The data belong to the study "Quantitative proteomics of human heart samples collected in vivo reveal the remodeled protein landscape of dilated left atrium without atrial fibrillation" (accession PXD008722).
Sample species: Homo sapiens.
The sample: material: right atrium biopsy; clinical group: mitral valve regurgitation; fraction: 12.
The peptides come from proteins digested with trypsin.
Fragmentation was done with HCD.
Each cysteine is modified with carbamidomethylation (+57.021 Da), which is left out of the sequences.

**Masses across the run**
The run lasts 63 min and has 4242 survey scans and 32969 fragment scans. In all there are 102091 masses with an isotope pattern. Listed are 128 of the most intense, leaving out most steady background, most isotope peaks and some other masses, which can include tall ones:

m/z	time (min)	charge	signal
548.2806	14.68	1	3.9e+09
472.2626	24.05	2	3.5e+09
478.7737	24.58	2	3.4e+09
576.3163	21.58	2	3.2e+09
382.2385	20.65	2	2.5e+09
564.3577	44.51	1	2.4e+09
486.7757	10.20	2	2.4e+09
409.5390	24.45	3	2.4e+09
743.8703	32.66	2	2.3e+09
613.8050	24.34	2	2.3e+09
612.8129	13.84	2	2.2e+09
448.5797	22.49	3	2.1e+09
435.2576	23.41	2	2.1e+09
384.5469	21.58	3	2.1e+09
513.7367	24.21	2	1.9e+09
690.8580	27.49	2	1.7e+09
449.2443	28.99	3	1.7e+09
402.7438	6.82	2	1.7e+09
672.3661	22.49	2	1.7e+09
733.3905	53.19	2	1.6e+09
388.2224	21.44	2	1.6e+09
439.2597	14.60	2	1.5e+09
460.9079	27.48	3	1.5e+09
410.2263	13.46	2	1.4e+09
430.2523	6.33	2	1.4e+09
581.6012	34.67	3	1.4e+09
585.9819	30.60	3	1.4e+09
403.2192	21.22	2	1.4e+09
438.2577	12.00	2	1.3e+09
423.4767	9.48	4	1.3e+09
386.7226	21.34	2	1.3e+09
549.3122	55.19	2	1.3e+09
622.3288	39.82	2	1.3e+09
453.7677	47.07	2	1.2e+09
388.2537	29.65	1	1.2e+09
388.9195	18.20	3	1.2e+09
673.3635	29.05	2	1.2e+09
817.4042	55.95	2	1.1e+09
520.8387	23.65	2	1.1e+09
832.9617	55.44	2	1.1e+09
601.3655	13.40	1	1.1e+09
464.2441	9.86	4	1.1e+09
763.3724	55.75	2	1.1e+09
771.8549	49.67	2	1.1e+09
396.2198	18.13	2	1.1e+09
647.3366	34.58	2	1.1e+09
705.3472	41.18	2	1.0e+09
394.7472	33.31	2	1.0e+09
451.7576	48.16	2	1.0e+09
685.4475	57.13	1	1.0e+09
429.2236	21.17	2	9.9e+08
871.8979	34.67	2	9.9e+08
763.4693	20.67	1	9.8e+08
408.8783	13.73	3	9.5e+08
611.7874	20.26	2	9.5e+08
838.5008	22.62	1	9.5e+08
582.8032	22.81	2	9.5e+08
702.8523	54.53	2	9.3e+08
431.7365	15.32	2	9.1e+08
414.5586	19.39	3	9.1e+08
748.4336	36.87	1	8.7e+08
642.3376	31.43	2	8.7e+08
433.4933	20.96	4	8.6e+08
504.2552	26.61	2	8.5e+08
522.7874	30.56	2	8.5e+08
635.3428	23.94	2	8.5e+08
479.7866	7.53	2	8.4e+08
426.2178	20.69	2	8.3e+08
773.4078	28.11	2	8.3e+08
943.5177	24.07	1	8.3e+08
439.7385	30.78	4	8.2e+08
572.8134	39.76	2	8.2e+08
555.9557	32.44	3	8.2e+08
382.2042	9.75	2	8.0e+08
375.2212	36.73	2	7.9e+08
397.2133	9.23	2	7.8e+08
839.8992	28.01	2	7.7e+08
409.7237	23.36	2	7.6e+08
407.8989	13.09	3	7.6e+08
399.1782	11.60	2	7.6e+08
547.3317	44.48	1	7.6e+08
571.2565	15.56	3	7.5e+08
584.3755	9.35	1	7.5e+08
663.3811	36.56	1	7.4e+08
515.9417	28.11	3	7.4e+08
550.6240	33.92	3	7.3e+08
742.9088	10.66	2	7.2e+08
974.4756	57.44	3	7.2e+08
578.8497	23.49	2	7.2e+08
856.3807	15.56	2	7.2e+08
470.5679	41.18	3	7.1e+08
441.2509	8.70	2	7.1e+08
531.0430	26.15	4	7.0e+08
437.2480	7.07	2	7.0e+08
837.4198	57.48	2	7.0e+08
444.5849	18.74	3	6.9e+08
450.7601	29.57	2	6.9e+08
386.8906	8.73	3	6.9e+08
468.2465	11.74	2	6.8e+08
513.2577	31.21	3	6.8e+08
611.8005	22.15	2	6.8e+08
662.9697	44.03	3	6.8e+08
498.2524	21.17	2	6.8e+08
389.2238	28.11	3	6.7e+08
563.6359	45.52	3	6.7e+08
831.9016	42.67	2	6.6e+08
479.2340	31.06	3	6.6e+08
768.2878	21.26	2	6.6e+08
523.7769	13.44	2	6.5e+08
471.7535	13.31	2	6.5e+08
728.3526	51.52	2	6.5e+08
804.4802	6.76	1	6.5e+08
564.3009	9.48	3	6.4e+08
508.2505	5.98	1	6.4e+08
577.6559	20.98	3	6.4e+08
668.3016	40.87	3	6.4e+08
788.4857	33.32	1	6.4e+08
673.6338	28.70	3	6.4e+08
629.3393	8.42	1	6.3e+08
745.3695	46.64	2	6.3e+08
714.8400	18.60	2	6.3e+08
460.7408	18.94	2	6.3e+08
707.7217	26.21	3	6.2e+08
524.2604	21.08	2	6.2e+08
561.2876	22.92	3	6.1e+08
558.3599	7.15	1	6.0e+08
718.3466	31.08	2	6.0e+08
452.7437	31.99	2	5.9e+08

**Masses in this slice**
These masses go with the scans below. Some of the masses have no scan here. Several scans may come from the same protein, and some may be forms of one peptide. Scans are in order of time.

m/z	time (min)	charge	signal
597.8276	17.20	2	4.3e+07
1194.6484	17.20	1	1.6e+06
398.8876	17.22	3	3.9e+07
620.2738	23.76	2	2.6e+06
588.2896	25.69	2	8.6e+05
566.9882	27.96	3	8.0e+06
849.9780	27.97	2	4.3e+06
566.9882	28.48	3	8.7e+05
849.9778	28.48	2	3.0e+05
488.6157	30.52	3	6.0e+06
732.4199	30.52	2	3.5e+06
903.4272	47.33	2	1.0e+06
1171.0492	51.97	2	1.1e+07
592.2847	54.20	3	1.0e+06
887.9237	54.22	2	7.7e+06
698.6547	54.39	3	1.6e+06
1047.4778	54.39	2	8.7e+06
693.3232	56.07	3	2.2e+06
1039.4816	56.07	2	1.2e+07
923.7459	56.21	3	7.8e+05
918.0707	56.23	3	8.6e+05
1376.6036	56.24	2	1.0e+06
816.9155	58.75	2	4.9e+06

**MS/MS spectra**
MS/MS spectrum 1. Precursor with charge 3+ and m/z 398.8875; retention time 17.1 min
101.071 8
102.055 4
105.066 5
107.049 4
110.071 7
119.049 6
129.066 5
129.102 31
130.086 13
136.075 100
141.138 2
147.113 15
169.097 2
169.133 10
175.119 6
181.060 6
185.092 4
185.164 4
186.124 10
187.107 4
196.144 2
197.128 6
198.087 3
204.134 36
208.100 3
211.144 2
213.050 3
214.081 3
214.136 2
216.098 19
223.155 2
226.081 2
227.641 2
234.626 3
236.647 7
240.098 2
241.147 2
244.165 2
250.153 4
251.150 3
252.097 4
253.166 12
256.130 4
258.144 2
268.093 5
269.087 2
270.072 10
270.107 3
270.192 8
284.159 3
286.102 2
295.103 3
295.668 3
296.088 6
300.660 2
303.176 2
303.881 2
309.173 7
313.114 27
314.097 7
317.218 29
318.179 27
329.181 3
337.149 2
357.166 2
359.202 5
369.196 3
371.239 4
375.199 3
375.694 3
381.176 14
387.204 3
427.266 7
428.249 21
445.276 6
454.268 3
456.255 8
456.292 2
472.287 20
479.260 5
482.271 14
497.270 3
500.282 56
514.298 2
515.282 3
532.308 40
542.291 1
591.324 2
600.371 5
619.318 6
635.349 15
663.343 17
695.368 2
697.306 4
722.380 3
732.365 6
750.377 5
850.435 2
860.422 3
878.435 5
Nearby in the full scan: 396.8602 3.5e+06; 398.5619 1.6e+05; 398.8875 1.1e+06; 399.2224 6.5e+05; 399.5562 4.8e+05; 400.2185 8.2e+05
Peak annotations:
m/z 101.071: imm Q
m/z 102.055: imm E
m/z 129.102: y1-H2O
m/z 130.086: y1-NH3
m/z 136.075: imm Y
m/z 147.113: y1
m/z 186.124: y2-H2O
m/z 187.107: y2-NH3
m/z 198.087: int SQ-H2O
m/z 204.134: y2
m/z 216.098: int SQ
m/z 253.166: b2-NH3
m/z 258.144: y5-NH3++
m/z 270.192: b2
m/z 317.218: y3
m/z 329.181: int SQL
m/z 371.239: a3
m/z 375.694: b6++
m/z 427.266: y4-H2O
m/z 428.249: y4-NH3
m/z 445.276: y4
m/z 472.287: a4
m/z 482.271: b4-H2O
m/z 500.282: b4
m/z 514.298: y5-H2O
m/z 515.282: y5-NH3
m/z 532.308: y5
m/z 635.349: a5
m/z 663.343: b5
m/z 695.368: y6
m/z 722.380: a6
m/z 732.365: b6-H2O
m/z 750.377: b6
m/z 850.435: a7
m/z 860.422: b7-H2O
m/z 878.435: b7
Peptide candidates:
1. LRETYSQLGK 99%
From: Myosin regulatory light chain 2, atrial isoform (MYL7, Q01449)

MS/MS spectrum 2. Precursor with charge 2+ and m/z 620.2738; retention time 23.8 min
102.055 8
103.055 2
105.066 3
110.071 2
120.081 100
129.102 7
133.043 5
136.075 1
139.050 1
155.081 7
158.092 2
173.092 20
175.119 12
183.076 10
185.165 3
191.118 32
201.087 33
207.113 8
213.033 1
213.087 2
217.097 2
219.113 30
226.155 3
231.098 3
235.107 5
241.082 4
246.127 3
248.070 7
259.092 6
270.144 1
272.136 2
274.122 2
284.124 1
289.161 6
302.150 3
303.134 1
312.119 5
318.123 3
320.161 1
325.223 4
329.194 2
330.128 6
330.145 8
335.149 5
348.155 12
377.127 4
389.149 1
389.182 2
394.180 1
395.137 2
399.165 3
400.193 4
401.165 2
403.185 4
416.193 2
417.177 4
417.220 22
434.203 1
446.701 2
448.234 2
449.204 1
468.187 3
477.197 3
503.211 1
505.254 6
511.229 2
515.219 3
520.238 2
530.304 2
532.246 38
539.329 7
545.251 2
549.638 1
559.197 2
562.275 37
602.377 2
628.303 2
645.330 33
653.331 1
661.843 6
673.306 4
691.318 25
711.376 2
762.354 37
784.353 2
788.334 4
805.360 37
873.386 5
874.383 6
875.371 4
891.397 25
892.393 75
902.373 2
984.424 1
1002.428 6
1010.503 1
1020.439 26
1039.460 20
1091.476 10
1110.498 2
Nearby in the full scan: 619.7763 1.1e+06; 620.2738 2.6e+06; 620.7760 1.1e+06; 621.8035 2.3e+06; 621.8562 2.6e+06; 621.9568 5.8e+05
Peak annotations:
m/z 102.055: a1
m/z 120.081: imm F
m/z 133.043: imm C(cam)
m/z 158.092: y1-NH3
m/z 173.092: a2
m/z 175.119: y1
m/z 183.076: b2-H2O
m/z 191.118: int AF-CO
m/z 201.087: b2
m/z 207.113: int FS-CO
m/z 217.097: int FS-H2O
m/z 219.113: int AF
m/z 235.107: int FS
m/z 246.127: int CI-CO
m/z 248.070: int SC
m/z 272.136: y2-NH3
m/z 274.122: int CI
m/z 289.161: y2
m/z 320.161: a3
m/z 330.145: b3-H2O
m/z 348.155: b3
m/z 377.127: int FSC-H2O
m/z 389.149: int CID
m/z 394.180: y6-H2O++
m/z 395.137: int FSC
m/z 400.193: y3-NH3
m/z 403.185: y6++
m/z 417.177: b4-H2O
m/z 417.220: y3
m/z 446.701: y7++
m/z 511.229: y8-H2O++
m/z 515.219: y4-NH3
m/z 520.238: y8++
m/z 532.246: y4
m/z 628.303: y5-NH3
m/z 645.330: y5
m/z 788.334: y6-NH3
m/z 805.360: y6
m/z 874.383: y7-H2O
m/z 875.371: y7-NH3
m/z 892.393: y7
m/z 1039.460: y8
m/z 1110.498: y9
Peptide candidates:
1. EAFSCIDQNR 99%
From: Myosin regulatory light chain 2, atrial isoform (MYL7, Q01449)

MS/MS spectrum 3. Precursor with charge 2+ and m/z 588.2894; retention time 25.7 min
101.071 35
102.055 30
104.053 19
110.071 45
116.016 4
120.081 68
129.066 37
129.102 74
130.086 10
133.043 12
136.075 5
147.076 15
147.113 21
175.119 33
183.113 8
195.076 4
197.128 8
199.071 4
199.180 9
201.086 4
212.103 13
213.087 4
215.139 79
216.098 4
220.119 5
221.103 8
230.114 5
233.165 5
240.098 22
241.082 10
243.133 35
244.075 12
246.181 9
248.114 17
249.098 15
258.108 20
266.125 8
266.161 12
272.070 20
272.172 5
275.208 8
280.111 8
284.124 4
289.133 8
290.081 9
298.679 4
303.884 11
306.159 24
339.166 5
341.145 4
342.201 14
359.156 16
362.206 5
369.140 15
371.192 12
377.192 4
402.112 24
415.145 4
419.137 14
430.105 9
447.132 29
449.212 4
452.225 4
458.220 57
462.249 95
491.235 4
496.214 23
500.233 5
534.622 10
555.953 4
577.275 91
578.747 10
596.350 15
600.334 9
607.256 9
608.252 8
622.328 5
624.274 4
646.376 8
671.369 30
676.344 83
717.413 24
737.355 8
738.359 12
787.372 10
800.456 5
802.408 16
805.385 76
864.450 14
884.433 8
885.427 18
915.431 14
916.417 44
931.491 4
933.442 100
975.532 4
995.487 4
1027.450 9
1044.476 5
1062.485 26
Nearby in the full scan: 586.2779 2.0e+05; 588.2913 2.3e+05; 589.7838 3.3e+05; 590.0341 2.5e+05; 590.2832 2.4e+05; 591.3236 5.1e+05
Peak annotations:
m/z 101.071: imm Q
m/z 102.055: imm E
m/z 104.053: imm M
m/z 175.119: y1
m/z 215.139: a2
m/z 230.114: int EQ-CO
m/z 240.098: int EQ-H2O
m/z 243.133: b2
m/z 258.108: int EQ
m/z 289.133: y2-NH3
m/z 306.159: y2
m/z 371.192: b3
m/z 458.220: y8-H2O++
m/z 462.249: y4
m/z 500.233: b4
m/z 577.275: y5
m/z 676.344: y6
m/z 787.372: y7-H2O
m/z 805.385: y7
m/z 915.431: y8-H2O
m/z 916.417: y8-NH3
m/z 933.442: y8
m/z 1044.476: y9-H2O
m/z 1062.485: y9
Peptide candidates:
1. LEQEVDGVMR 99%
From: Voltage-dependent calcium channel subunit alpha-2/delta-2 (CACNA2D2, Q9NY47)

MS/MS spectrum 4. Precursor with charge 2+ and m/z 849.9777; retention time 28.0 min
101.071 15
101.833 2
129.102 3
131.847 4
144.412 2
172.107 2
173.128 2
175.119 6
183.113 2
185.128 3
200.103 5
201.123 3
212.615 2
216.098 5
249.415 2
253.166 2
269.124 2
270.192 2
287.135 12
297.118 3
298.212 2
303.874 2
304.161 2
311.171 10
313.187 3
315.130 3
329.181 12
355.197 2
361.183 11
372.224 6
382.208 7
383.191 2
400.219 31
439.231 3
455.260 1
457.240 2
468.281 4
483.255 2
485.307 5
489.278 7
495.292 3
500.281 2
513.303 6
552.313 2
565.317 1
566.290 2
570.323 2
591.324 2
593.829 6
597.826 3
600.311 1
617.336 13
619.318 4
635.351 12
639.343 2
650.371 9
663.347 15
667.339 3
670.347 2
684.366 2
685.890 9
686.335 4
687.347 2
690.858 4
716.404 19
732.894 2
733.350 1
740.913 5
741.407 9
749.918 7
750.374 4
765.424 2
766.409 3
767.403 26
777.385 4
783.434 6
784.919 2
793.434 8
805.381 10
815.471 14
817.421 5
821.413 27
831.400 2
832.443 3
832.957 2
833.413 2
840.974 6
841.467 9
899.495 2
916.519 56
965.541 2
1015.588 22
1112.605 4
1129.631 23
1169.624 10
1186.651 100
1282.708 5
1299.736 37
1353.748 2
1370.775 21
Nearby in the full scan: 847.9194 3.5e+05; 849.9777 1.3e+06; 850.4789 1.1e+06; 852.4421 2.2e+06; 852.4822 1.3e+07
Peak annotations:
m/z 101.071: imm Q
m/z 172.107: int QA-CO
m/z 173.128: a2
m/z 175.119: y1
m/z 183.113: b2-H2O
m/z 185.128: int AL
m/z 200.103: int QA
m/z 201.123: b2
m/z 216.098: int SQ
m/z 287.135: y2-NH3
m/z 304.161: y2
m/z 311.171: b3-H2O
m/z 313.187: int QAL
m/z 329.181: b3
m/z 361.183: y3
m/z 372.224: a4
m/z 382.208: b4-H2O
m/z 383.191: b4-NH3
m/z 400.219: b4
m/z 485.307: a5
m/z 489.278: y4
m/z 495.292: b5-H2O
m/z 513.303: b5
m/z 552.313: b6-H2O
m/z 565.317: y10++
m/z 570.323: b6
m/z 593.829: y11++
m/z 600.311: y5-NH3
m/z 617.336: y5
m/z 650.371: y12++
m/z 667.339: b7-NH3
m/z 684.366: b7
m/z 685.890: y13++
m/z 716.404: y6
m/z 740.913: y14-H2O++
m/z 741.407: y14-NH3++
m/z 749.918: y14++
m/z 765.424: b8-H2O
m/z 766.409: b8-NH3
m/z 783.434: b8
m/z 784.919: y15-NH3++
m/z 793.434: y15++
m/z 815.471: y7
m/z 840.974: parent-H2O++
m/z 841.467: parent-NH3++
m/z 899.495: y8-NH3
m/z 916.519: y8
m/z 965.541: b10-H2O
m/z 1015.588: y9
m/z 1112.605: y10-NH3
m/z 1129.631: y10
m/z 1169.624: y11-NH3
m/z 1186.651: y11
m/z 1282.708: y12-NH3
m/z 1299.736: y12
m/z 1353.748: y13-NH3
m/z 1370.775: y13
Peptide candidates:
1. LSQALGNVTVVQKGER 99%
From: ATP-dependent (S)-NAD(P)H-hydrate dehydratase (NAXD, Q8IW45)

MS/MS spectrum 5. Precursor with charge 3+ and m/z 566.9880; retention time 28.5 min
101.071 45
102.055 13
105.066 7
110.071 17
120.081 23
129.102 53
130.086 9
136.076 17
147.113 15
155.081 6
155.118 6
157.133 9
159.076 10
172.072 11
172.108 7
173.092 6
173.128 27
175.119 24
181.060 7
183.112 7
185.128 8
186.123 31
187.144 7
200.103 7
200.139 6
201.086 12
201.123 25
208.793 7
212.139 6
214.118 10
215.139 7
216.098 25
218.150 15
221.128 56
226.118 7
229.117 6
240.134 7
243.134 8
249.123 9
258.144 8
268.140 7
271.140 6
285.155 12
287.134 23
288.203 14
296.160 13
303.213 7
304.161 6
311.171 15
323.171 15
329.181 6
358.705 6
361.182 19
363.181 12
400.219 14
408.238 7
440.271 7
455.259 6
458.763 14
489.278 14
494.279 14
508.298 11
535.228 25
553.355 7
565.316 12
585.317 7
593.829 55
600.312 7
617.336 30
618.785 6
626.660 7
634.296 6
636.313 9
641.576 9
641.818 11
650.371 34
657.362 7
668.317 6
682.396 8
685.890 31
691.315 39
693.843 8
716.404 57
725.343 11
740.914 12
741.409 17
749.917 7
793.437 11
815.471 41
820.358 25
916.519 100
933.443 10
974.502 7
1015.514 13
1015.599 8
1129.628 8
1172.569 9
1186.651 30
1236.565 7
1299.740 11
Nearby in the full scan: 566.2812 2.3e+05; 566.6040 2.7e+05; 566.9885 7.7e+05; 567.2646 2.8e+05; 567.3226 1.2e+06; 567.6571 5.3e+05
The same neutral mass as scan 4, in a different charge state. Shared peaks include scan 4's y10++, y11, y11++, y12, y12++, y13++, y14++ and y15++.
Peak annotations:
m/z 101.071: imm Q
m/z 102.055: imm E
m/z 157.133: int AL-CO
m/z 172.072: int GN
m/z 172.108: int QA-CO
m/z 173.128: a2
m/z 175.119: y1
m/z 183.112: b2-H2O
m/z 185.128: int AL
m/z 186.123: int KG
m/z 200.103: int QA
m/z 201.123: b2
m/z 214.118: int NV
m/z 216.098: int SQ
m/z 271.140: int GNV
m/z 285.155: int LGN
m/z 287.134: y2-NH3
m/z 304.161: y2
m/z 311.171: b3-H2O
m/z 329.181: b3
m/z 358.705: y6++
m/z 361.182: y3
m/z 400.219: b4
m/z 408.238: y7++
m/z 458.763: y8++
m/z 489.278: y4
m/z 508.298: y9++
m/z 565.316: y10++
m/z 585.317: y11-NH3++
m/z 593.829: y11++
m/z 600.312: y5-NH3
m/z 617.336: y5
m/z 650.371: y12++
m/z 685.890: y13++
m/z 716.404: y6
m/z 740.914: y14-H2O++
m/z 741.409: y14-NH3++
m/z 749.917: y14++
m/z 793.437: y15++
m/z 815.471: y7
m/z 916.519: y8
m/z 1129.628: y10
m/z 1186.651: y11
m/z 1299.740: y12
Peptide candidates:
1. LSQALGNVTVVQKGER 99%
From: ATP-dependent (S)-NAD(P)H-hydrate dehydratase (NAXD, Q8IW45)
Looks chimeric with: TFNVDM(+15.99)YEEIHRK [z=3] - y1 147.113, b2 249.123, y2 303.213, y3 440.271, y4 553.355, y5 682.396, y7 974.502, y9 1236.565

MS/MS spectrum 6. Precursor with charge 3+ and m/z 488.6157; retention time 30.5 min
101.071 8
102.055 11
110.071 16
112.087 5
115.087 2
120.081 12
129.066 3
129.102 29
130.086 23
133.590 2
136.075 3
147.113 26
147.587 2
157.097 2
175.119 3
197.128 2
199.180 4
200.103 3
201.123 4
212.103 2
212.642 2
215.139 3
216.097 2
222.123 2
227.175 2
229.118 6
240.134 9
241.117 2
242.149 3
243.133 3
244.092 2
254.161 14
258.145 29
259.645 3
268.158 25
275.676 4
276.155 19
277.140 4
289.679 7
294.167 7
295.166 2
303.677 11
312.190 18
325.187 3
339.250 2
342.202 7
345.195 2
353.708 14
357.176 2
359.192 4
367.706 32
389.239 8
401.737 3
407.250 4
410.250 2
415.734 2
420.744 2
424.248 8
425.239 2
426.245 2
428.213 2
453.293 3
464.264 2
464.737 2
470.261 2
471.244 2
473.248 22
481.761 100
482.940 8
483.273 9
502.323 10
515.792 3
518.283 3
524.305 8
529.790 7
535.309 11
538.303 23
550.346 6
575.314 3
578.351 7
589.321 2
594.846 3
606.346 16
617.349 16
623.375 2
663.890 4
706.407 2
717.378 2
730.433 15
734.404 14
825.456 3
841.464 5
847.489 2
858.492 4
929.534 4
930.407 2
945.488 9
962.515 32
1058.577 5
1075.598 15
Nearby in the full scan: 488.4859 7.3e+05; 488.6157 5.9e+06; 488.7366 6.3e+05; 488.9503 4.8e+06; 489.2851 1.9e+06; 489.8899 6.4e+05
Peak annotations:
m/z 101.071: imm Q
m/z 102.055: imm E
m/z 110.071: imm H
m/z 112.087: imm R-NH3
m/z 129.102: y1-H2O
m/z 130.086: y1-NH3
m/z 147.113: y1
m/z 147.587: b2++
m/z 199.180: int LI-CO
m/z 200.103: int QA
m/z 201.123: int LD-CO
m/z 215.139: int IE-CO
m/z 227.175: int LI
m/z 229.118: int LD
m/z 242.149: int LQ
m/z 243.133: int IE
m/z 258.145: y2-H2O
m/z 259.645: b4-NH3++
m/z 268.158: b4++
m/z 276.155: y2
m/z 277.140: b2-NH3
m/z 294.167: b2
m/z 295.166: b5-NH3++
m/z 303.677: b5++
m/z 342.202: int LDL
m/z 357.176: int QLD
m/z 359.192: b6-NH3++
m/z 367.706: b6++
m/z 389.239: y3
m/z 407.250: b3
m/z 415.734: b7-NH3++
m/z 420.744: y7-H2O++
m/z 424.248: b7++
m/z 428.213: int AQLD
m/z 470.261: int QLDL
m/z 471.244: int DLIE
m/z 473.248: b8-NH3++
m/z 481.761: b8++
m/z 482.940: parent-NH3+++
m/z 483.273: parent-NH3+++ iso1
m/z 502.323: y4
m/z 518.283: b4-NH3
m/z 529.790: b9-NH3++
m/z 535.309: b4
m/z 538.303: b9++
m/z 578.351: a5
m/z 589.321: b5-NH3
m/z 594.846: b10++
m/z 606.346: b5
m/z 617.349: y5
m/z 663.890: y11++
m/z 706.407: a6
m/z 717.378: b6-NH3
m/z 730.433: y6
m/z 734.404: b6
m/z 841.464: y7-NH3
m/z 847.489: b7
m/z 858.492: y7
m/z 929.534: y8
m/z 945.488: b8-NH3
m/z 962.515: b8
m/z 1058.577: b9-NH3
m/z 1075.598: b9
Peptide candidates:
1. HRLQAQLDLIEK 99%
From: Fructosamine-3-kinase (FN3K, Q9H479)

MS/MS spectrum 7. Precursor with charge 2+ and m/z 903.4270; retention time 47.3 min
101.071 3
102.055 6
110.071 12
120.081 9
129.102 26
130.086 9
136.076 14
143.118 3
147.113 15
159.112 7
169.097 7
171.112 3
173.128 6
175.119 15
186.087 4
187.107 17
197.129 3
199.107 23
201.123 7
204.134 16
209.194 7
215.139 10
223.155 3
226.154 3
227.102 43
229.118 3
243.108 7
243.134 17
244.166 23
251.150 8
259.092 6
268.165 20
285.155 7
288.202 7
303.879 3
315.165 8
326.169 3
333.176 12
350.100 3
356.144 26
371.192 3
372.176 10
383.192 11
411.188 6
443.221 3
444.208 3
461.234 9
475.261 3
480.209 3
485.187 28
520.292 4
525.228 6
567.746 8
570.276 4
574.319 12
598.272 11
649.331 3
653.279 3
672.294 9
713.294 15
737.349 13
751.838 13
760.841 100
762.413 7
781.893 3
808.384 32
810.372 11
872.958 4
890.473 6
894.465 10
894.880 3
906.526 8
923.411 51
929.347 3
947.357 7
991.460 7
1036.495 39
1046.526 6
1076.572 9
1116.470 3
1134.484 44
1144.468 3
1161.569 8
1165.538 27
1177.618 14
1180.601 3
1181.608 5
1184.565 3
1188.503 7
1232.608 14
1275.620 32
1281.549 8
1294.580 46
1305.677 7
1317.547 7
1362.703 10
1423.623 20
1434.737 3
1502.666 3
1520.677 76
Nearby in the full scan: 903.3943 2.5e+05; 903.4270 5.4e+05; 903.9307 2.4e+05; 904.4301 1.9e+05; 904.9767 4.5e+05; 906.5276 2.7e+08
Peak annotations:
m/z 101.071: imm Q
m/z 102.055: imm E
m/z 129.102: y1-H2O
m/z 130.086: y1-NH3
m/z 147.113: y1
m/z 159.112: a2
m/z 169.097: b2-H2O
m/z 187.107: b2
m/z 197.129: int VP
m/z 199.107: int PE-CO
m/z 201.123: int LD-CO
m/z 204.134: y2
m/z 215.139: int EL-CO
m/z 227.102: int PE
m/z 229.118: int LD
m/z 243.134: int EL
m/z 259.092: int EE
m/z 268.165: b3-H2O
m/z 315.165: y3-H2O
m/z 326.169: int VPE
m/z 333.176: y3
m/z 350.100: int DAM(+31.99)
m/z 356.144: int PEE
m/z 371.192: int LQE
m/z 372.176: int EEL
m/z 443.221: y4-H2O
m/z 444.208: y4-NH3
m/z 461.234: y4
m/z 485.187: int PEEE
m/z 574.319: y5
m/z 598.272: int PEEEL
m/z 713.294: int PEEELD
m/z 737.349: y6
m/z 751.838: y13-H2O++
m/z 760.841: y13++
m/z 808.384: y7
m/z 810.372: y14++
m/z 923.411: y8
m/z 1036.495: y9
m/z 1165.538: y10
m/z 1294.580: y11
m/z 1423.623: y12
m/z 1502.666: y13-H2O
m/z 1520.677: y13
Peptide candidates:
1. VSVPEEELDAM(+31.99)LQEGK 90%
From: Myosin regulatory light chain 2, atrial isoform (MYL7, Q01449)

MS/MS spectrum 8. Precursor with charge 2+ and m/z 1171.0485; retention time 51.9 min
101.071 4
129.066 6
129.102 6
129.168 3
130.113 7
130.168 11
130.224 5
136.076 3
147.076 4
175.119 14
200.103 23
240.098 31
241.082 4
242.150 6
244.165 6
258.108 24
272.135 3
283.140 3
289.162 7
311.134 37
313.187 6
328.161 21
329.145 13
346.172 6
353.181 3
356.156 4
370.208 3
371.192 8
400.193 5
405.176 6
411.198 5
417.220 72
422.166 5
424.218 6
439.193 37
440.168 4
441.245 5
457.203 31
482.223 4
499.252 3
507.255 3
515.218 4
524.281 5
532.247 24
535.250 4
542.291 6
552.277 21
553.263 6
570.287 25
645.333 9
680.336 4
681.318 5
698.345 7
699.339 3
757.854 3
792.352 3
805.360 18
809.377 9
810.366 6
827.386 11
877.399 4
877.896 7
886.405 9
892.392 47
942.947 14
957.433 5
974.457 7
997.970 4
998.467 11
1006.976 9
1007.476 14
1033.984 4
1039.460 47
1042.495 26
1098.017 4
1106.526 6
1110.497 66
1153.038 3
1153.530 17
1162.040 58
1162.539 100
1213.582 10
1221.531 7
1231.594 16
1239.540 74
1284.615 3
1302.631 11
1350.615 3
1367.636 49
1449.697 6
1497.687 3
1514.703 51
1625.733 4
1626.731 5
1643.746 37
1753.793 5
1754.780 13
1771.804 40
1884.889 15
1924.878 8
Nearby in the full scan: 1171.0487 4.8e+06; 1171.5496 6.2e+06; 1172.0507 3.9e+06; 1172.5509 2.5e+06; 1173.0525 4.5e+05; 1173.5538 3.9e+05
Against scan 2, the neutral mass is about 1101.55 Da heavier. The peaks in common include scan 2's y2, y3, y4, y5, y6, y7, y8 and y9. Moved by the same mass: scan 2's b2 to 1302.631 (b11 here), b3 to 1449.697 (b12 here).
Peak annotations:
m/z 101.071: imm Q
m/z 175.119: y1
m/z 200.103: int QA
m/z 240.098: b2-H2O
m/z 241.082: b2-NH3
m/z 242.150: int QI
m/z 258.108: b2
m/z 272.135: y2-NH3
m/z 289.162: y2
m/z 311.134: b3-H2O
m/z 313.187: int AQI
m/z 328.161: int QAQ
m/z 329.145: b3
m/z 353.181: int IQE-H2O
m/z 370.208: int QIQ
m/z 371.192: int IQE
m/z 400.193: y3-NH3
m/z 405.176: int QEF
m/z 417.220: y3
m/z 439.193: b4-H2O
m/z 441.245: int QAQI
m/z 457.203: b4
m/z 499.252: int QIQE
m/z 515.218: y4-NH3
m/z 532.247: y4
m/z 542.291: a5
m/z 552.277: b5-H2O
m/z 553.263: b5-NH3
m/z 570.287: b5
m/z 645.333: y5
m/z 680.336: b6-H2O
m/z 681.318: b6-NH3
m/z 698.345: b6
m/z 757.854: y12++
m/z 805.360: y6
m/z 809.377: b7-H2O
m/z 810.366: b7-NH3
m/z 827.386: b7
m/z 877.399: y14-H2O++
m/z 877.896: y14-NH3++
m/z 886.405: y14++
m/z 892.392: y7
m/z 942.947: y15++
m/z 957.433: b8-NH3
m/z 974.457: b8
m/z 997.970: y16-H2O++
m/z 998.467: y16-NH3++
m/z 1006.976: y16++
m/z 1007.476: y16++ iso1
m/z 1033.984: y17-NH3++
m/z 1039.460: y8
m/z 1042.495: y17++
m/z 1098.017: y18-NH3++
m/z 1106.526: y18++
m/z 1110.497: y9
m/z 1162.040: parent-H2O++
m/z 1162.539: parent-NH3++
m/z 1213.582: b10-H2O
m/z 1221.531: y10-H2O
m/z 1231.594: b10
m/z 1239.540: y10
m/z 1284.615: b11-H2O
m/z 1302.631: b11
m/z 1350.615: y11-NH3
m/z 1367.636: y11
m/z 1449.697: b12
m/z 1497.687: y12-NH3
m/z 1514.703: y12
m/z 1625.733: y13-H2O
m/z 1626.731: y13-NH3
m/z 1643.746: y13
m/z 1753.793: y14-H2O
m/z 1754.780: y14-NH3
m/z 1771.804: y14
m/z 1884.889: y15
m/z 1924.878: b16
Peptide candidates:
1. EQAQIQEFKEAFSCIDQNR 99%
From: Myosin regulatory light chain 2, atrial isoform (MYL7, Q01449)

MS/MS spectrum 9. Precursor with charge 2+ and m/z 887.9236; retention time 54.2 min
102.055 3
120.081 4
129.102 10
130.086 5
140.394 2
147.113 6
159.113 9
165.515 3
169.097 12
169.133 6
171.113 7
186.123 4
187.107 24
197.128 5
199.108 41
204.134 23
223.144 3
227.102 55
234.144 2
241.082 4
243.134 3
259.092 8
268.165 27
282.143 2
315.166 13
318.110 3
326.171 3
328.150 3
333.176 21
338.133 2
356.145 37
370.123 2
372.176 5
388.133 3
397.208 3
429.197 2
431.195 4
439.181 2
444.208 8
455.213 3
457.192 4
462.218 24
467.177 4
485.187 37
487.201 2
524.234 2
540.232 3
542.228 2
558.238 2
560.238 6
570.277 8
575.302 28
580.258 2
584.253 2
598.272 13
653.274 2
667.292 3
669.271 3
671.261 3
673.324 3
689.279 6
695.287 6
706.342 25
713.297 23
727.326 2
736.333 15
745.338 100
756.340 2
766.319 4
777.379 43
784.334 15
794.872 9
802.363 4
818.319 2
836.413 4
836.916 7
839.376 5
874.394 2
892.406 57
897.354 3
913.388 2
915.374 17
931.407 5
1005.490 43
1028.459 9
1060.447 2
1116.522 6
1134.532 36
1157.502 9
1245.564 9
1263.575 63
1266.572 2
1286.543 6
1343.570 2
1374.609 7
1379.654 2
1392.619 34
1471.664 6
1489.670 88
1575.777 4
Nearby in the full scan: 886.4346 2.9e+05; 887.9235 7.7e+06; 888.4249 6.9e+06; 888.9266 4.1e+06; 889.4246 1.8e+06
Against scan 7, this peptide measures about 31.01 Da lighter. The peaks in common include scan 7's b2, y1, y2 and y3. Moved by the same mass: that scan's y6 to 706.342, y7 to 777.379, y8 to 892.406, y9 to 1005.490, y10 to 1134.532.
Peak annotations:
m/z 102.055: imm E
m/z 129.102: y1-H2O
m/z 130.086: y1-NH3
m/z 147.113: y1
m/z 159.113: a2
m/z 169.097: b2-H2O
m/z 169.133: int VP-CO
m/z 186.123: y2-H2O
m/z 187.107: b2
m/z 197.128: int VP
m/z 199.108: int PE-CO
m/z 204.134: y2
m/z 227.102: int PE
m/z 241.082: int EE-H2O
m/z 243.134: int EL
m/z 259.092: int EE
m/z 268.165: b3-H2O
m/z 315.166: y3-H2O
m/z 318.110: int DAM
m/z 326.171: int VPE
m/z 333.176: y3
m/z 338.133: int PEE-H2O
m/z 356.145: int PEE
m/z 370.123: int EEE-H2O
m/z 372.176: int EEL
m/z 388.133: int EEE
m/z 429.197: int ELDA
m/z 431.195: int LDAM
m/z 444.208: y4-H2O
m/z 455.213: int VPEE
m/z 462.218: y4
m/z 485.187: int PEEE
m/z 487.201: int EELD
m/z 575.302: y5
m/z 598.272: int PEEEL
m/z 706.342: y6
m/z 713.297: int PEEELD
m/z 736.333: y13-H2O++
m/z 745.338: y13++
m/z 777.379: y7
m/z 794.872: y14++
m/z 874.394: y8-H2O
m/z 892.406: y8
m/z 1005.490: y9
m/z 1116.522: y10-H2O
m/z 1134.532: y10
m/z 1245.564: y11-H2O
m/z 1263.575: y11
m/z 1374.609: y12-H2O
m/z 1392.619: y12
m/z 1471.664: y13-H2O
m/z 1489.670: y13
Peptide candidates:
1. VSVPEEELDAMLQ(+0.98)EGK 99%
From: Myosin regulatory light chain 2, atrial isoform (MYL7, Q01449)

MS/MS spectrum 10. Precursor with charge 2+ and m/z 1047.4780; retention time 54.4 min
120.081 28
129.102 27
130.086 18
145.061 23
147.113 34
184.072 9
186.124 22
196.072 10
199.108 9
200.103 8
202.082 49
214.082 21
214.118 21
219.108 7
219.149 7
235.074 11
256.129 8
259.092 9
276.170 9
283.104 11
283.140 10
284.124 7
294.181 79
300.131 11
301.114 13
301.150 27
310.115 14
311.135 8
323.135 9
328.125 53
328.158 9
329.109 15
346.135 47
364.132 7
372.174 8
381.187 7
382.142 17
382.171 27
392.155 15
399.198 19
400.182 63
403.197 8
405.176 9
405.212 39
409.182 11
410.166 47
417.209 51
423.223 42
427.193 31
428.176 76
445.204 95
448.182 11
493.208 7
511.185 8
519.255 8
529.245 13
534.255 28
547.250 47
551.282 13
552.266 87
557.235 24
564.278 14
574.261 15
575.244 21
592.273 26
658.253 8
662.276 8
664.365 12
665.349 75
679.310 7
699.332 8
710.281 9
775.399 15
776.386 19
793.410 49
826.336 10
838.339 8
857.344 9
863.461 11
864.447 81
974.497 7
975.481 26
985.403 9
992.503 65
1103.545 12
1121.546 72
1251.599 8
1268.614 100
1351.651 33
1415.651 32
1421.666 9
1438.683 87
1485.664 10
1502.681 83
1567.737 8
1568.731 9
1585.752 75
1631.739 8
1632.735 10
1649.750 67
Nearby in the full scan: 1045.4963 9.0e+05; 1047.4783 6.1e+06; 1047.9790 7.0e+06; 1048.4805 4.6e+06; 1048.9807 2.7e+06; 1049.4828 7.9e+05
Peak annotations:
m/z 120.081: imm F
m/z 129.102: y1-H2O
m/z 130.086: y1-NH3
m/z 145.061: b2
m/z 147.113: y1
m/z 184.072: int SN-H2O
m/z 186.124: int NV-CO
m/z 200.103: int QA
m/z 202.082: int SN
m/z 214.082: b3-H2O
m/z 214.118: int NV
m/z 235.074: int SM(+15.99)
m/z 259.092: int Q(+0.98)E
m/z 276.170: y2-H2O
m/z 283.140: int SNV-H2O
m/z 294.181: y2
m/z 301.150: int SNV
m/z 328.125: b4-H2O
m/z 328.158: int QAQ
m/z 329.109: b4-NH3
m/z 346.135: b4
m/z 364.132: int FSM(+15.99)-H2O
m/z 372.174: int IQ(+0.98)E
m/z 382.142: int FSM(+15.99)
m/z 405.176: int FEQ
m/z 405.212: y3-H2O
m/z 417.209: a5
m/z 423.223: y3
m/z 427.193: b5-H2O
m/z 428.176: b5-NH3
m/z 445.204: b5
m/z 511.185: int SM(+15.99)FE
m/z 534.255: y4-H2O
m/z 552.266: y4
m/z 564.278: a6
m/z 574.261: b6-H2O
m/z 575.244: b6-NH3
m/z 592.273: b6
m/z 662.276: b7-NH3
m/z 665.349: y5
m/z 679.310: b7
m/z 775.399: y6-H2O
m/z 776.386: y6-NH3
m/z 793.410: y6
m/z 826.336: b8
m/z 864.447: y7
m/z 974.497: y8-H2O
m/z 975.481: y8-NH3
m/z 992.503: y8
m/z 1103.545: y9-H2O
m/z 1121.546: y9
m/z 1268.614: y10
m/z 1351.651: y11-CH4SO
m/z 1415.651: y11
m/z 1438.683: y12-CH4SO
m/z 1485.664: y12-NH3
m/z 1502.681: y12
m/z 1585.752: y13-CH4SO
m/z 1631.739: y13-H2O
m/z 1632.735: y13-NH3
m/z 1649.750: y13
Peptide candidates:
1. GSSNVFSM(+15.99)FEQAQIQ(+0.98)EFK 95%
From: Myosin regulatory light chain 2, atrial isoform (MYL7, Q01449)

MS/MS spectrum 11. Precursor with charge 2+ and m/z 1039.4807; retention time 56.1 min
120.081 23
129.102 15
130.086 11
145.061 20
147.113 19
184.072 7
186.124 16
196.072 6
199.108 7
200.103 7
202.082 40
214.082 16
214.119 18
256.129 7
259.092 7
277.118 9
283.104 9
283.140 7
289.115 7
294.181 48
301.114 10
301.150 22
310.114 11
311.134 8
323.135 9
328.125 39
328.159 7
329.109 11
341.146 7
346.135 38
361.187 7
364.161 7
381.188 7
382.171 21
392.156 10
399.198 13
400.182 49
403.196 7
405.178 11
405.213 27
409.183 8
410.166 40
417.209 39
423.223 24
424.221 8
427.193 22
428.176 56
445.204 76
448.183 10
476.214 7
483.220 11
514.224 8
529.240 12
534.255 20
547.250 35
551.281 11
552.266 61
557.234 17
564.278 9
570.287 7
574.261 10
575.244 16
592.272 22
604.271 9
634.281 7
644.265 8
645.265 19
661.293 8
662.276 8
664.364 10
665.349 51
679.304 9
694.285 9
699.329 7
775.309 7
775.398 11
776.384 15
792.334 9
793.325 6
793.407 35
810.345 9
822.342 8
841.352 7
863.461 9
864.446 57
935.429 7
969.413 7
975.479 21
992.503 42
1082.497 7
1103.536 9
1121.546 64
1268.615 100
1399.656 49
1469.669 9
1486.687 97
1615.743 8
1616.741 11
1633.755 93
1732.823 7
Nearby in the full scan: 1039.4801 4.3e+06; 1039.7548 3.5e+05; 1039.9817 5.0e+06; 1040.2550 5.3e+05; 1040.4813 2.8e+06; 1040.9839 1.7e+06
Compared with scan 10, the neutral mass is about 15.99 Da lighter. Shared peaks include scan 10's y3, y4, y5, y6, y7, y8, y9 and y10. Shifted by that mass: that scan's b8 to 810.345, y11 to 1399.656, y12 to 1486.687, y13 to 1633.755.
Peak annotations:
m/z 120.081: imm F
m/z 129.102: y1-H2O
m/z 130.086: y1-NH3
m/z 145.061: b2
m/z 147.113: y1
m/z 184.072: int SN-H2O
m/z 186.124: int NV-CO
m/z 200.103: int QA
m/z 202.082: int SN
m/z 214.082: b3-H2O
m/z 214.119: int NV
m/z 259.092: int Q(+0.98)E
m/z 277.118: int FE
m/z 283.140: int SNV-H2O
m/z 289.115: int SSN
m/z 294.181: y2
m/z 301.150: int SNV
m/z 328.125: b4-H2O
m/z 328.159: int QAQ
m/z 329.109: b4-NH3
m/z 346.135: b4
m/z 361.187: int NVF
m/z 405.178: int FEQ
m/z 405.213: y3-H2O
m/z 417.209: a5
m/z 423.223: y3
m/z 427.193: b5-H2O
m/z 428.176: b5-NH3
m/z 445.204: b5
m/z 476.214: int FEQA
m/z 534.255: y4-H2O
m/z 552.266: y4
m/z 564.278: a6
m/z 574.261: b6-H2O
m/z 575.244: b6-NH3
m/z 592.272: b6
m/z 661.293: b7-H2O
m/z 662.276: b7-NH3
m/z 665.349: y5
m/z 679.304: b7
m/z 775.398: y6-H2O
m/z 776.384: y6-NH3
m/z 792.334: b8-H2O
m/z 793.407: y6
m/z 810.345: b8
m/z 864.446: y7
m/z 975.479: y8-NH3
m/z 992.503: y8
m/z 1103.536: y9-H2O
m/z 1121.546: y9
m/z 1268.615: y10
m/z 1399.656: y11
m/z 1469.669: y12-NH3
m/z 1486.687: y12
m/z 1615.743: y13-H2O
m/z 1616.741: y13-NH3
m/z 1633.755: y13
m/z 1732.823: y14
Peptide candidates:
1. GSSNVFSMFEQAQIQ(+0.98)EFK 99%
From: Myosin regulatory light chain 2, atrial isoform (MYL7, Q01449)

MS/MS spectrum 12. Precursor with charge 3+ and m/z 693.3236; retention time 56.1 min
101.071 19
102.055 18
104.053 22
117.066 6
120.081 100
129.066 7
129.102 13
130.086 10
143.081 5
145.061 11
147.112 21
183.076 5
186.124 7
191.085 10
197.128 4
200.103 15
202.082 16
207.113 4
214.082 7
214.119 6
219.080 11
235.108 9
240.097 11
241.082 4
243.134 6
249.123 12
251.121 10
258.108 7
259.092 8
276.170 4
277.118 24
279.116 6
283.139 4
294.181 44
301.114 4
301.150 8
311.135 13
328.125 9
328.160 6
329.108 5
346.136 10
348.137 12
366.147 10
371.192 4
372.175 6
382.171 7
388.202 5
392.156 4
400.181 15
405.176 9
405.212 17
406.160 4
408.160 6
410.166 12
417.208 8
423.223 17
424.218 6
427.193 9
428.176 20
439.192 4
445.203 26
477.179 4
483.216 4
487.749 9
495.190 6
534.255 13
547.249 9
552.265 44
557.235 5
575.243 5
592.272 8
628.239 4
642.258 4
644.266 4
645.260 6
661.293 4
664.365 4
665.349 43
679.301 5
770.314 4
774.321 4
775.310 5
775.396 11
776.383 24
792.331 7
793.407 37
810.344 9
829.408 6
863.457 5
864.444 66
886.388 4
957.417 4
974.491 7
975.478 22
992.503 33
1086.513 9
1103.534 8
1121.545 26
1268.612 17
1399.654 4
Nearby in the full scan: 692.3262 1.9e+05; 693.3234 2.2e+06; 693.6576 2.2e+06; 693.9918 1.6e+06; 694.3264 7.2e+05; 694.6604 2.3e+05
The same neutral mass as scan 11, at another charge and at about the same time. The peaks in common include scan 11's y4, y5, y6, y7, y8, y9, y10 and y11.
Peak annotations:
m/z 101.071: imm Q
m/z 102.055: imm E
m/z 104.053: imm M
m/z 117.066: a2
m/z 120.081: imm F
m/z 129.102: y1-H2O
m/z 130.086: y1-NH3
m/z 145.061: b2
m/z 147.112: y1
m/z 186.124: int NV-CO
m/z 191.085: int SM-CO
m/z 200.103: int QA
m/z 202.082: int SN
m/z 207.113: int FS-CO
m/z 214.082: b3-H2O
m/z 214.119: int NV
m/z 219.080: int SM
m/z 235.108: int FS
m/z 240.097: int EQ-H2O
m/z 241.082: int Q(+0.98)E-H2O
m/z 243.134: int IQ(+0.98)
m/z 249.123: int FE-CO
m/z 251.121: int MF-CO
m/z 258.108: int EQ
m/z 259.092: int Q(+0.98)E
m/z 276.170: y2-H2O
m/z 277.118: int FE
m/z 279.116: int MF
m/z 283.139: int SNV-H2O
m/z 294.181: y2
m/z 301.150: int SNV
m/z 328.125: b4-H2O
m/z 328.160: int QAQ
m/z 329.108: b4-NH3
m/z 346.136: b4
m/z 348.137: int FSM-H2O
m/z 366.147: int FSM
m/z 371.192: int QIQ(+0.98)
m/z 372.175: int IQ(+0.98)E
m/z 388.202: y6-H2O++
m/z 405.176: int FEQ
m/z 405.212: y3-H2O
m/z 406.160: int Q(+0.98)EF
m/z 408.160: int MFE
m/z 417.208: a5
m/z 423.223: y3
m/z 427.193: b5-H2O
m/z 428.176: b5-NH3
m/z 445.203: b5
m/z 487.749: y8-H2O++
m/z 495.190: int SMFE
m/z 534.255: y4-H2O
m/z 552.265: y4
m/z 575.243: b6-NH3
m/z 592.272: b6
m/z 661.293: b7-H2O
m/z 665.349: y5
m/z 679.301: b7
m/z 775.396: y6-H2O
m/z 776.383: y6-NH3
m/z 792.331: b8-H2O
m/z 793.407: y6
m/z 810.344: b8
m/z 864.444: y7
m/z 957.417: b9
m/z 974.491: y8-H2O
m/z 975.478: y8-NH3
m/z 992.503: y8
m/z 1103.534: y9-H2O
m/z 1121.545: y9
m/z 1268.612: y10
m/z 1399.654: y11
Peptide candidates:
1. GSSNVFSMFEQAQIQ(+0.98)EFK 99%
From: Myosin regulatory light chain 2, atrial isoform (MYL7, Q01449)

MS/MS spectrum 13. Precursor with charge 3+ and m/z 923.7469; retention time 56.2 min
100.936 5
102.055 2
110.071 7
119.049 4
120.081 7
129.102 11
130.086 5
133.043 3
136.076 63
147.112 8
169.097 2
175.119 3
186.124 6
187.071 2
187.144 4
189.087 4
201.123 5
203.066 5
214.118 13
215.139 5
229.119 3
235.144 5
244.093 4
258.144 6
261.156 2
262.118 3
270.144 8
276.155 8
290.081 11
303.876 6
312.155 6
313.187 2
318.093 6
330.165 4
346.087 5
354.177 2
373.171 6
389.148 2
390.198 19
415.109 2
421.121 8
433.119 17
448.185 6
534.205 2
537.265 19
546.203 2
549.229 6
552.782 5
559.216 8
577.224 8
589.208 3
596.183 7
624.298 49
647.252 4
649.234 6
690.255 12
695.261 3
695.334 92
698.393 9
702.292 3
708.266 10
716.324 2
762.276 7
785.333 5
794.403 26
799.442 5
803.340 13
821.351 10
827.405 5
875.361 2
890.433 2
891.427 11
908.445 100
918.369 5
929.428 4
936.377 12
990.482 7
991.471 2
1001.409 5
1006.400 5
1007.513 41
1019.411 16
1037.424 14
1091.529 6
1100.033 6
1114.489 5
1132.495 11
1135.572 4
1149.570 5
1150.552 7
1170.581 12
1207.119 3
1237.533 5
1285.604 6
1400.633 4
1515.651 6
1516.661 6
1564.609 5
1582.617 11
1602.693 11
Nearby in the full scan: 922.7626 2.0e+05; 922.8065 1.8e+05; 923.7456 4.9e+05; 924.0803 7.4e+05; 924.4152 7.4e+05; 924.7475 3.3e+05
Peak annotations:
m/z 102.055: imm E
m/z 120.081: imm F
m/z 129.102: y1-H2O
m/z 130.086: y1-NH3
m/z 133.043: imm C(cam)
m/z 136.076: imm Y
m/z 147.112: y1
m/z 186.124: int VN-CO
m/z 187.144: int TL-CO
m/z 189.087: b2
m/z 201.123: int LS
m/z 203.066: int SD
m/z 214.118: int VN
m/z 215.139: int TL
m/z 229.119: int LD
m/z 244.093: int NE
m/z 258.144: y2-H2O
m/z 262.118: int FN
m/z 270.144: b3-H2O
m/z 276.155: y2
m/z 290.081: int CE
m/z 312.155: int LDT-H2O
m/z 313.187: int VNV
m/z 318.093: int SDD
m/z 330.165: int LDT
m/z 346.087: int DDD
m/z 373.171: y3-NH3
m/z 389.148: int VCE
m/z 390.198: y3
m/z 433.119: int SDDD
m/z 448.185: b4
m/z 537.265: y4
m/z 549.229: a5
m/z 559.216: b5-H2O
m/z 577.224: b5
m/z 624.298: y5
m/z 695.334: y6
m/z 794.403: y7
m/z 890.433: y8-H2O
m/z 891.427: y8-NH3
m/z 908.445: y8
m/z 990.482: y9-NH3
m/z 1007.513: y9
m/z 1170.581: y10
m/z 1285.604: y11
m/z 1400.633: y12
m/z 1515.651: y13
m/z 1516.661: y13 iso1
m/z 1602.693: y14
Peptide candidates:
1. TSVCEM(+15.99)LDTLSDDDYVNVASFNEK as its M+1 isotope 90%
From: Voltage-dependent calcium channel subunit alpha-2/delta-2 (CACNA2D2, Q9NY47)

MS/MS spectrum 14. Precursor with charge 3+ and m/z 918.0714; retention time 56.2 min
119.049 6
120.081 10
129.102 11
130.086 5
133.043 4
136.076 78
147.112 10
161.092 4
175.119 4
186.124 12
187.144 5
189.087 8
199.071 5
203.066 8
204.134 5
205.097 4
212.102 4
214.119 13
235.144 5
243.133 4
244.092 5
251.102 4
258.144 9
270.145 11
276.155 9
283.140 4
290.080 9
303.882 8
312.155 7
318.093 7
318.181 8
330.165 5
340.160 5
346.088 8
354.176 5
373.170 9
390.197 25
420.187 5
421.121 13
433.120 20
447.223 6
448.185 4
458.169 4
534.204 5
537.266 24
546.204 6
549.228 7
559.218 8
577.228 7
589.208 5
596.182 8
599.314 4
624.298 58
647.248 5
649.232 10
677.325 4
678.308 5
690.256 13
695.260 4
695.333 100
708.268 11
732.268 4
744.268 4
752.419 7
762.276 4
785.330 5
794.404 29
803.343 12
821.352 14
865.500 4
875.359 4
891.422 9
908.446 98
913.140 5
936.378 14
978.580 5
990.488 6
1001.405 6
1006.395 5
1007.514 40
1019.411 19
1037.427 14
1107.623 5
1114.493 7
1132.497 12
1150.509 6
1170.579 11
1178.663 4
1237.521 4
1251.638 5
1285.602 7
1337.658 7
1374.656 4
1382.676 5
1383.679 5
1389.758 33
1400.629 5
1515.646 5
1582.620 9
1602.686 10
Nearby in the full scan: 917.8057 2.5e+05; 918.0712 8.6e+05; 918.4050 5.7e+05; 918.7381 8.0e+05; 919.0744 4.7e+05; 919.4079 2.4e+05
Peak annotations:
m/z 120.081: imm F
m/z 129.102: y1-H2O
m/z 130.086: y1-NH3
m/z 133.043: imm C(cam)
m/z 136.076: imm Y
m/z 147.112: y1
m/z 161.092: a2
m/z 186.124: int VN-CO
m/z 189.087: b2
m/z 203.066: int SD
m/z 214.119: int VN
m/z 244.092: int NE
m/z 258.144: y2-H2O
m/z 270.145: b3-H2O
m/z 276.155: y2
m/z 290.080: int CE
m/z 312.155: int LDT-H2O
m/z 318.093: int SDD
m/z 330.165: int LDT
m/z 346.088: int DDD
m/z 373.170: y3-NH3
m/z 390.197: y3
m/z 420.187: a4
m/z 421.121: int CEM
m/z 433.120: int SDDD
m/z 448.185: b4
m/z 534.204: int CEML
m/z 537.266: y4
m/z 549.228: a5
m/z 559.218: b5-H2O
m/z 577.228: b5
m/z 624.298: y5
m/z 677.325: y6-H2O
m/z 678.308: y6-NH3
m/z 690.256: b6-H2O
m/z 695.333: y6
m/z 708.268: b6
m/z 794.404: y7
m/z 803.343: b7-H2O
m/z 821.352: b7
m/z 891.422: y8-NH3
m/z 908.446: y8
m/z 936.378: b8
m/z 990.488: y9-NH3
m/z 1007.514: y9
m/z 1019.411: b9-H2O
m/z 1037.427: b9
m/z 1132.497: b10-H2O
m/z 1150.509: b10
m/z 1170.579: y10
m/z 1285.602: y11
m/z 1400.629: y12
m/z 1515.646: y13
m/z 1582.620: b14
m/z 1602.686: y14
Peptide candidates:
1. TSVCEMLDTLSDDDYVNVASFNEK 99%
From: Voltage-dependent calcium channel subunit alpha-2/delta-2 (CACNA2D2, Q9NY47)
Looks chimeric with: FGIEPNAELIYEVTLK [z=2] - b2 205.097, b3 318.181, b4 447.223, y6 752.419, y7 865.500, y8 978.580, y9 1107.623, y10 1178.663, y12 1389.758

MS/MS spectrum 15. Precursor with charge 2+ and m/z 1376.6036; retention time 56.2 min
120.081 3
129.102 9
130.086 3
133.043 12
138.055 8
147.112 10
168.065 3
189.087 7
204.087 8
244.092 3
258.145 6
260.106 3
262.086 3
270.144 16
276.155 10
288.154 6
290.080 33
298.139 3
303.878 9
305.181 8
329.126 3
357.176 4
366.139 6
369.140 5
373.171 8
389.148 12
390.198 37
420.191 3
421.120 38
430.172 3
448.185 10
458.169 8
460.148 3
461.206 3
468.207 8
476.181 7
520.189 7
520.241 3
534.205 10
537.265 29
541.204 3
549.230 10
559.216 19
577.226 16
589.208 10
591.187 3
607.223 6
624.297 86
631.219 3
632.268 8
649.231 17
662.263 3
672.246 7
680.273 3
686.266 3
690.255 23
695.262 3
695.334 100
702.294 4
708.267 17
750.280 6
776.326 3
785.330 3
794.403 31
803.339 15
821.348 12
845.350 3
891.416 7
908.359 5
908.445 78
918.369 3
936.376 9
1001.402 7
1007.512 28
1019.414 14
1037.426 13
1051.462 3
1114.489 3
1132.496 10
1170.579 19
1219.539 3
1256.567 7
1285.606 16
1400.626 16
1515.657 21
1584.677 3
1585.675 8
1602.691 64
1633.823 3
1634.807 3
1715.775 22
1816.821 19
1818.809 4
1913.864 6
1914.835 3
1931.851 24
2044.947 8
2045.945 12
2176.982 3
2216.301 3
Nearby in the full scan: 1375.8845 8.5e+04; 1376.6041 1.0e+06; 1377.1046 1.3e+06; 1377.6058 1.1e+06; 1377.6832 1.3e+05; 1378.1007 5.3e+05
The same neutral mass as scan 14, in a different charge state and at about the same time. The peaks in common include that scan's y7, y8, y9, y10, y11, y12, y13 and y14.
Peak annotations:
m/z 120.081: imm F
m/z 129.102: y1-H2O
m/z 130.086: y1-NH3
m/z 133.043: imm C(cam)
m/z 147.112: y1
m/z 189.087: b2
m/z 244.092: int NE
m/z 258.145: y2-H2O
m/z 260.106: int VC
m/z 262.086: int CE-CO
m/z 270.144: b3-H2O
m/z 276.155: y2
m/z 288.154: b3
m/z 290.080: int CE
m/z 373.171: y3-NH3
m/z 389.148: int VCE
m/z 390.198: y3
m/z 420.191: a4
m/z 421.120: int CEM
m/z 430.172: b4-H2O
m/z 448.185: b4
m/z 461.206: int MLDT
m/z 476.181: int SVCE
m/z 520.189: int VCEM
m/z 520.241: y4-NH3
m/z 534.205: int CEML
m/z 537.265: y4
m/z 549.230: a5
m/z 559.216: b5-H2O
m/z 577.226: b5
m/z 624.297: y5
m/z 680.273: a6
m/z 690.255: b6-H2O
m/z 695.334: y6
m/z 708.267: b6
m/z 794.403: y7
m/z 803.339: b7-H2O
m/z 821.348: b7
m/z 891.416: y8-NH3
m/z 908.445: y8
m/z 918.369: b8-H2O
m/z 936.376: b8
m/z 1007.512: y9
m/z 1019.414: b9-H2O
m/z 1037.426: b9
m/z 1132.496: b10-H2O
m/z 1170.579: y10
m/z 1219.539: b11-H2O
m/z 1285.606: y11
m/z 1400.626: y12
m/z 1515.657: y13
m/z 1584.677: y14-H2O
m/z 1585.675: y14-NH3
m/z 1602.691: y14
m/z 1715.775: y15
m/z 1816.821: y16
m/z 1914.835: y17-NH3
m/z 1931.851: y17
m/z 2044.947: y18
m/z 2045.945: y18 iso1
Peptide candidates:
1. TSVCEMLDTLSDDDYVNVASFNEK 99%
From: Voltage-dependent calcium channel subunit alpha-2/delta-2 (CACNA2D2, Q9NY47)

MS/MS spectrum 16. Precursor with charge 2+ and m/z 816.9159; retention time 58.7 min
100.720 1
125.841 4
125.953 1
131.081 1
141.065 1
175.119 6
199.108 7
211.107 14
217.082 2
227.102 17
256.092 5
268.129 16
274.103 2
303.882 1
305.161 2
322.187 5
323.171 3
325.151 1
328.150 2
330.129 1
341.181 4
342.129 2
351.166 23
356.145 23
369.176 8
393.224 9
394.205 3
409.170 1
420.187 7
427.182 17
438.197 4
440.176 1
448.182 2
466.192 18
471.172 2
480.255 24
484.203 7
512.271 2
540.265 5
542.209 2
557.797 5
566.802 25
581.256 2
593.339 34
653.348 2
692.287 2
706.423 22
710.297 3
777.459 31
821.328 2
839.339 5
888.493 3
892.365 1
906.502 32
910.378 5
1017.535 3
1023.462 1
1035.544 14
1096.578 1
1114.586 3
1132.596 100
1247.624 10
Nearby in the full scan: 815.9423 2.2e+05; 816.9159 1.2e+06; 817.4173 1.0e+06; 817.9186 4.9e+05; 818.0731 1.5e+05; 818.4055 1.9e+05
Peak annotations:
m/z 175.119: y1
m/z 199.108: int PE-CO
m/z 211.107: b2-NH3
m/z 217.082: int TD
m/z 227.102: int PE
m/z 256.092: int GTD-H2O
m/z 268.129: b3-NH3
m/z 274.103: int GTD
m/z 305.161: y2-NH3
m/z 322.187: y2
m/z 330.129: int EEA
m/z 342.129: int DPE
m/z 356.145: int PEE
m/z 369.176: b4-NH3
m/z 393.224: y3
m/z 427.182: int PEEA
m/z 471.172: int DPEE
m/z 480.255: y4
m/z 484.203: b5-NH3
m/z 540.265: int PEEAI
m/z 557.797: y10-H2O++
m/z 566.802: y10++
m/z 581.256: b6-NH3
m/z 593.339: y5
m/z 653.348: int PEEAIL
m/z 706.423: y6
m/z 710.297: b7-NH3
m/z 777.459: y7
m/z 839.339: b8-NH3
m/z 888.493: y8-H2O
m/z 906.502: y8
m/z 910.378: b9-NH3
m/z 1017.535: y9-H2O
m/z 1023.462: b10-NH3
m/z 1035.544: y9
m/z 1114.586: y10-H2O
m/z 1132.596: y10
m/z 1247.624: y11
Peptide candidates:
1. LNGTDPEEAILSAFR 95%
From: Myosin regulatory light chain 2, atrial isoform (MYL7, Q01449)

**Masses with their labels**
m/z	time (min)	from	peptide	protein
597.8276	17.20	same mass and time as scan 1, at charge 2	LRETYSQLGK	MYL7
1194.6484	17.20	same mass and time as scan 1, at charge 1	LRETYSQLGK	MYL7
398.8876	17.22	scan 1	LRETYSQLGK	MYL7
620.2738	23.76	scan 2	EAFSCIDQNR	MYL7
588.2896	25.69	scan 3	LEQEVDGVMR	CACNA2D2
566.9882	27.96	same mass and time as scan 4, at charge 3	LSQALGNVTVVQKGER	NAXD
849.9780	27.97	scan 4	LSQALGNVTVVQKGER	NAXD
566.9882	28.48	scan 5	LSQALGNVTVVQKGER	NAXD
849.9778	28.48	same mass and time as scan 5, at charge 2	LSQALGNVTVVQKGER	NAXD
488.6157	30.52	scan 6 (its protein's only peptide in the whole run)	HRLQAQLDLIEK	FN3K (rests on one peptide)
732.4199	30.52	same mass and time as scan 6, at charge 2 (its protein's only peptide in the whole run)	HRLQAQLDLIEK	FN3K (rests on one peptide)
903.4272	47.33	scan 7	VSVPEEELDAM(+31.99)LQEGK	MYL7
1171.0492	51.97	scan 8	EQAQIQEFKEAFSCIDQNR	MYL7
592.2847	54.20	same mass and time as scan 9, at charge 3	VSVPEEELDAMLQ(+0.98)EGK	MYL7
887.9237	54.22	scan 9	VSVPEEELDAMLQ(+0.98)EGK	MYL7
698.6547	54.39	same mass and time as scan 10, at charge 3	GSSNVFSM(+15.99)FEQAQIQ(+0.98)EFK	MYL7
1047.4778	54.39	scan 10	GSSNVFSM(+15.99)FEQAQIQ(+0.98)EFK	MYL7
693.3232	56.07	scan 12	GSSNVFSMFEQAQIQ(+0.98)EFK	MYL7
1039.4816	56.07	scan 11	GSSNVFSMFEQAQIQ(+0.98)EFK	MYL7
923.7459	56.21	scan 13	TSVCEM(+15.99)LDTLSDDDYVNVASFNEK as its M+1 isotope	CACNA2D2
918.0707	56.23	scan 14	TSVCEMLDTLSDDDYVNVASFNEK	CACNA2D2
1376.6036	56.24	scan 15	TSVCEMLDTLSDDDYVNVASFNEK	CACNA2D2
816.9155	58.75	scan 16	LNGTDPEEAILSAFR	MYL7

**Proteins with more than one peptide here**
- Scans 1, 2, 7, 8, 9, 10, 11, 12 and 16: 6 peptides of Myosin regulatory light chain 2, atrial isoform (MYL7, Q01449). These scans cover residues 21-48, 57-82 and 98-112 of its 175 residues.
- Scans 3, 13, 14 and 15: 2 peptides of Voltage-dependent calcium channel subunit alpha-2/delta-2 (CACNA2D2, Q9NY47). These scans cover residues 77-86 and 312-335 of its 1150 residues.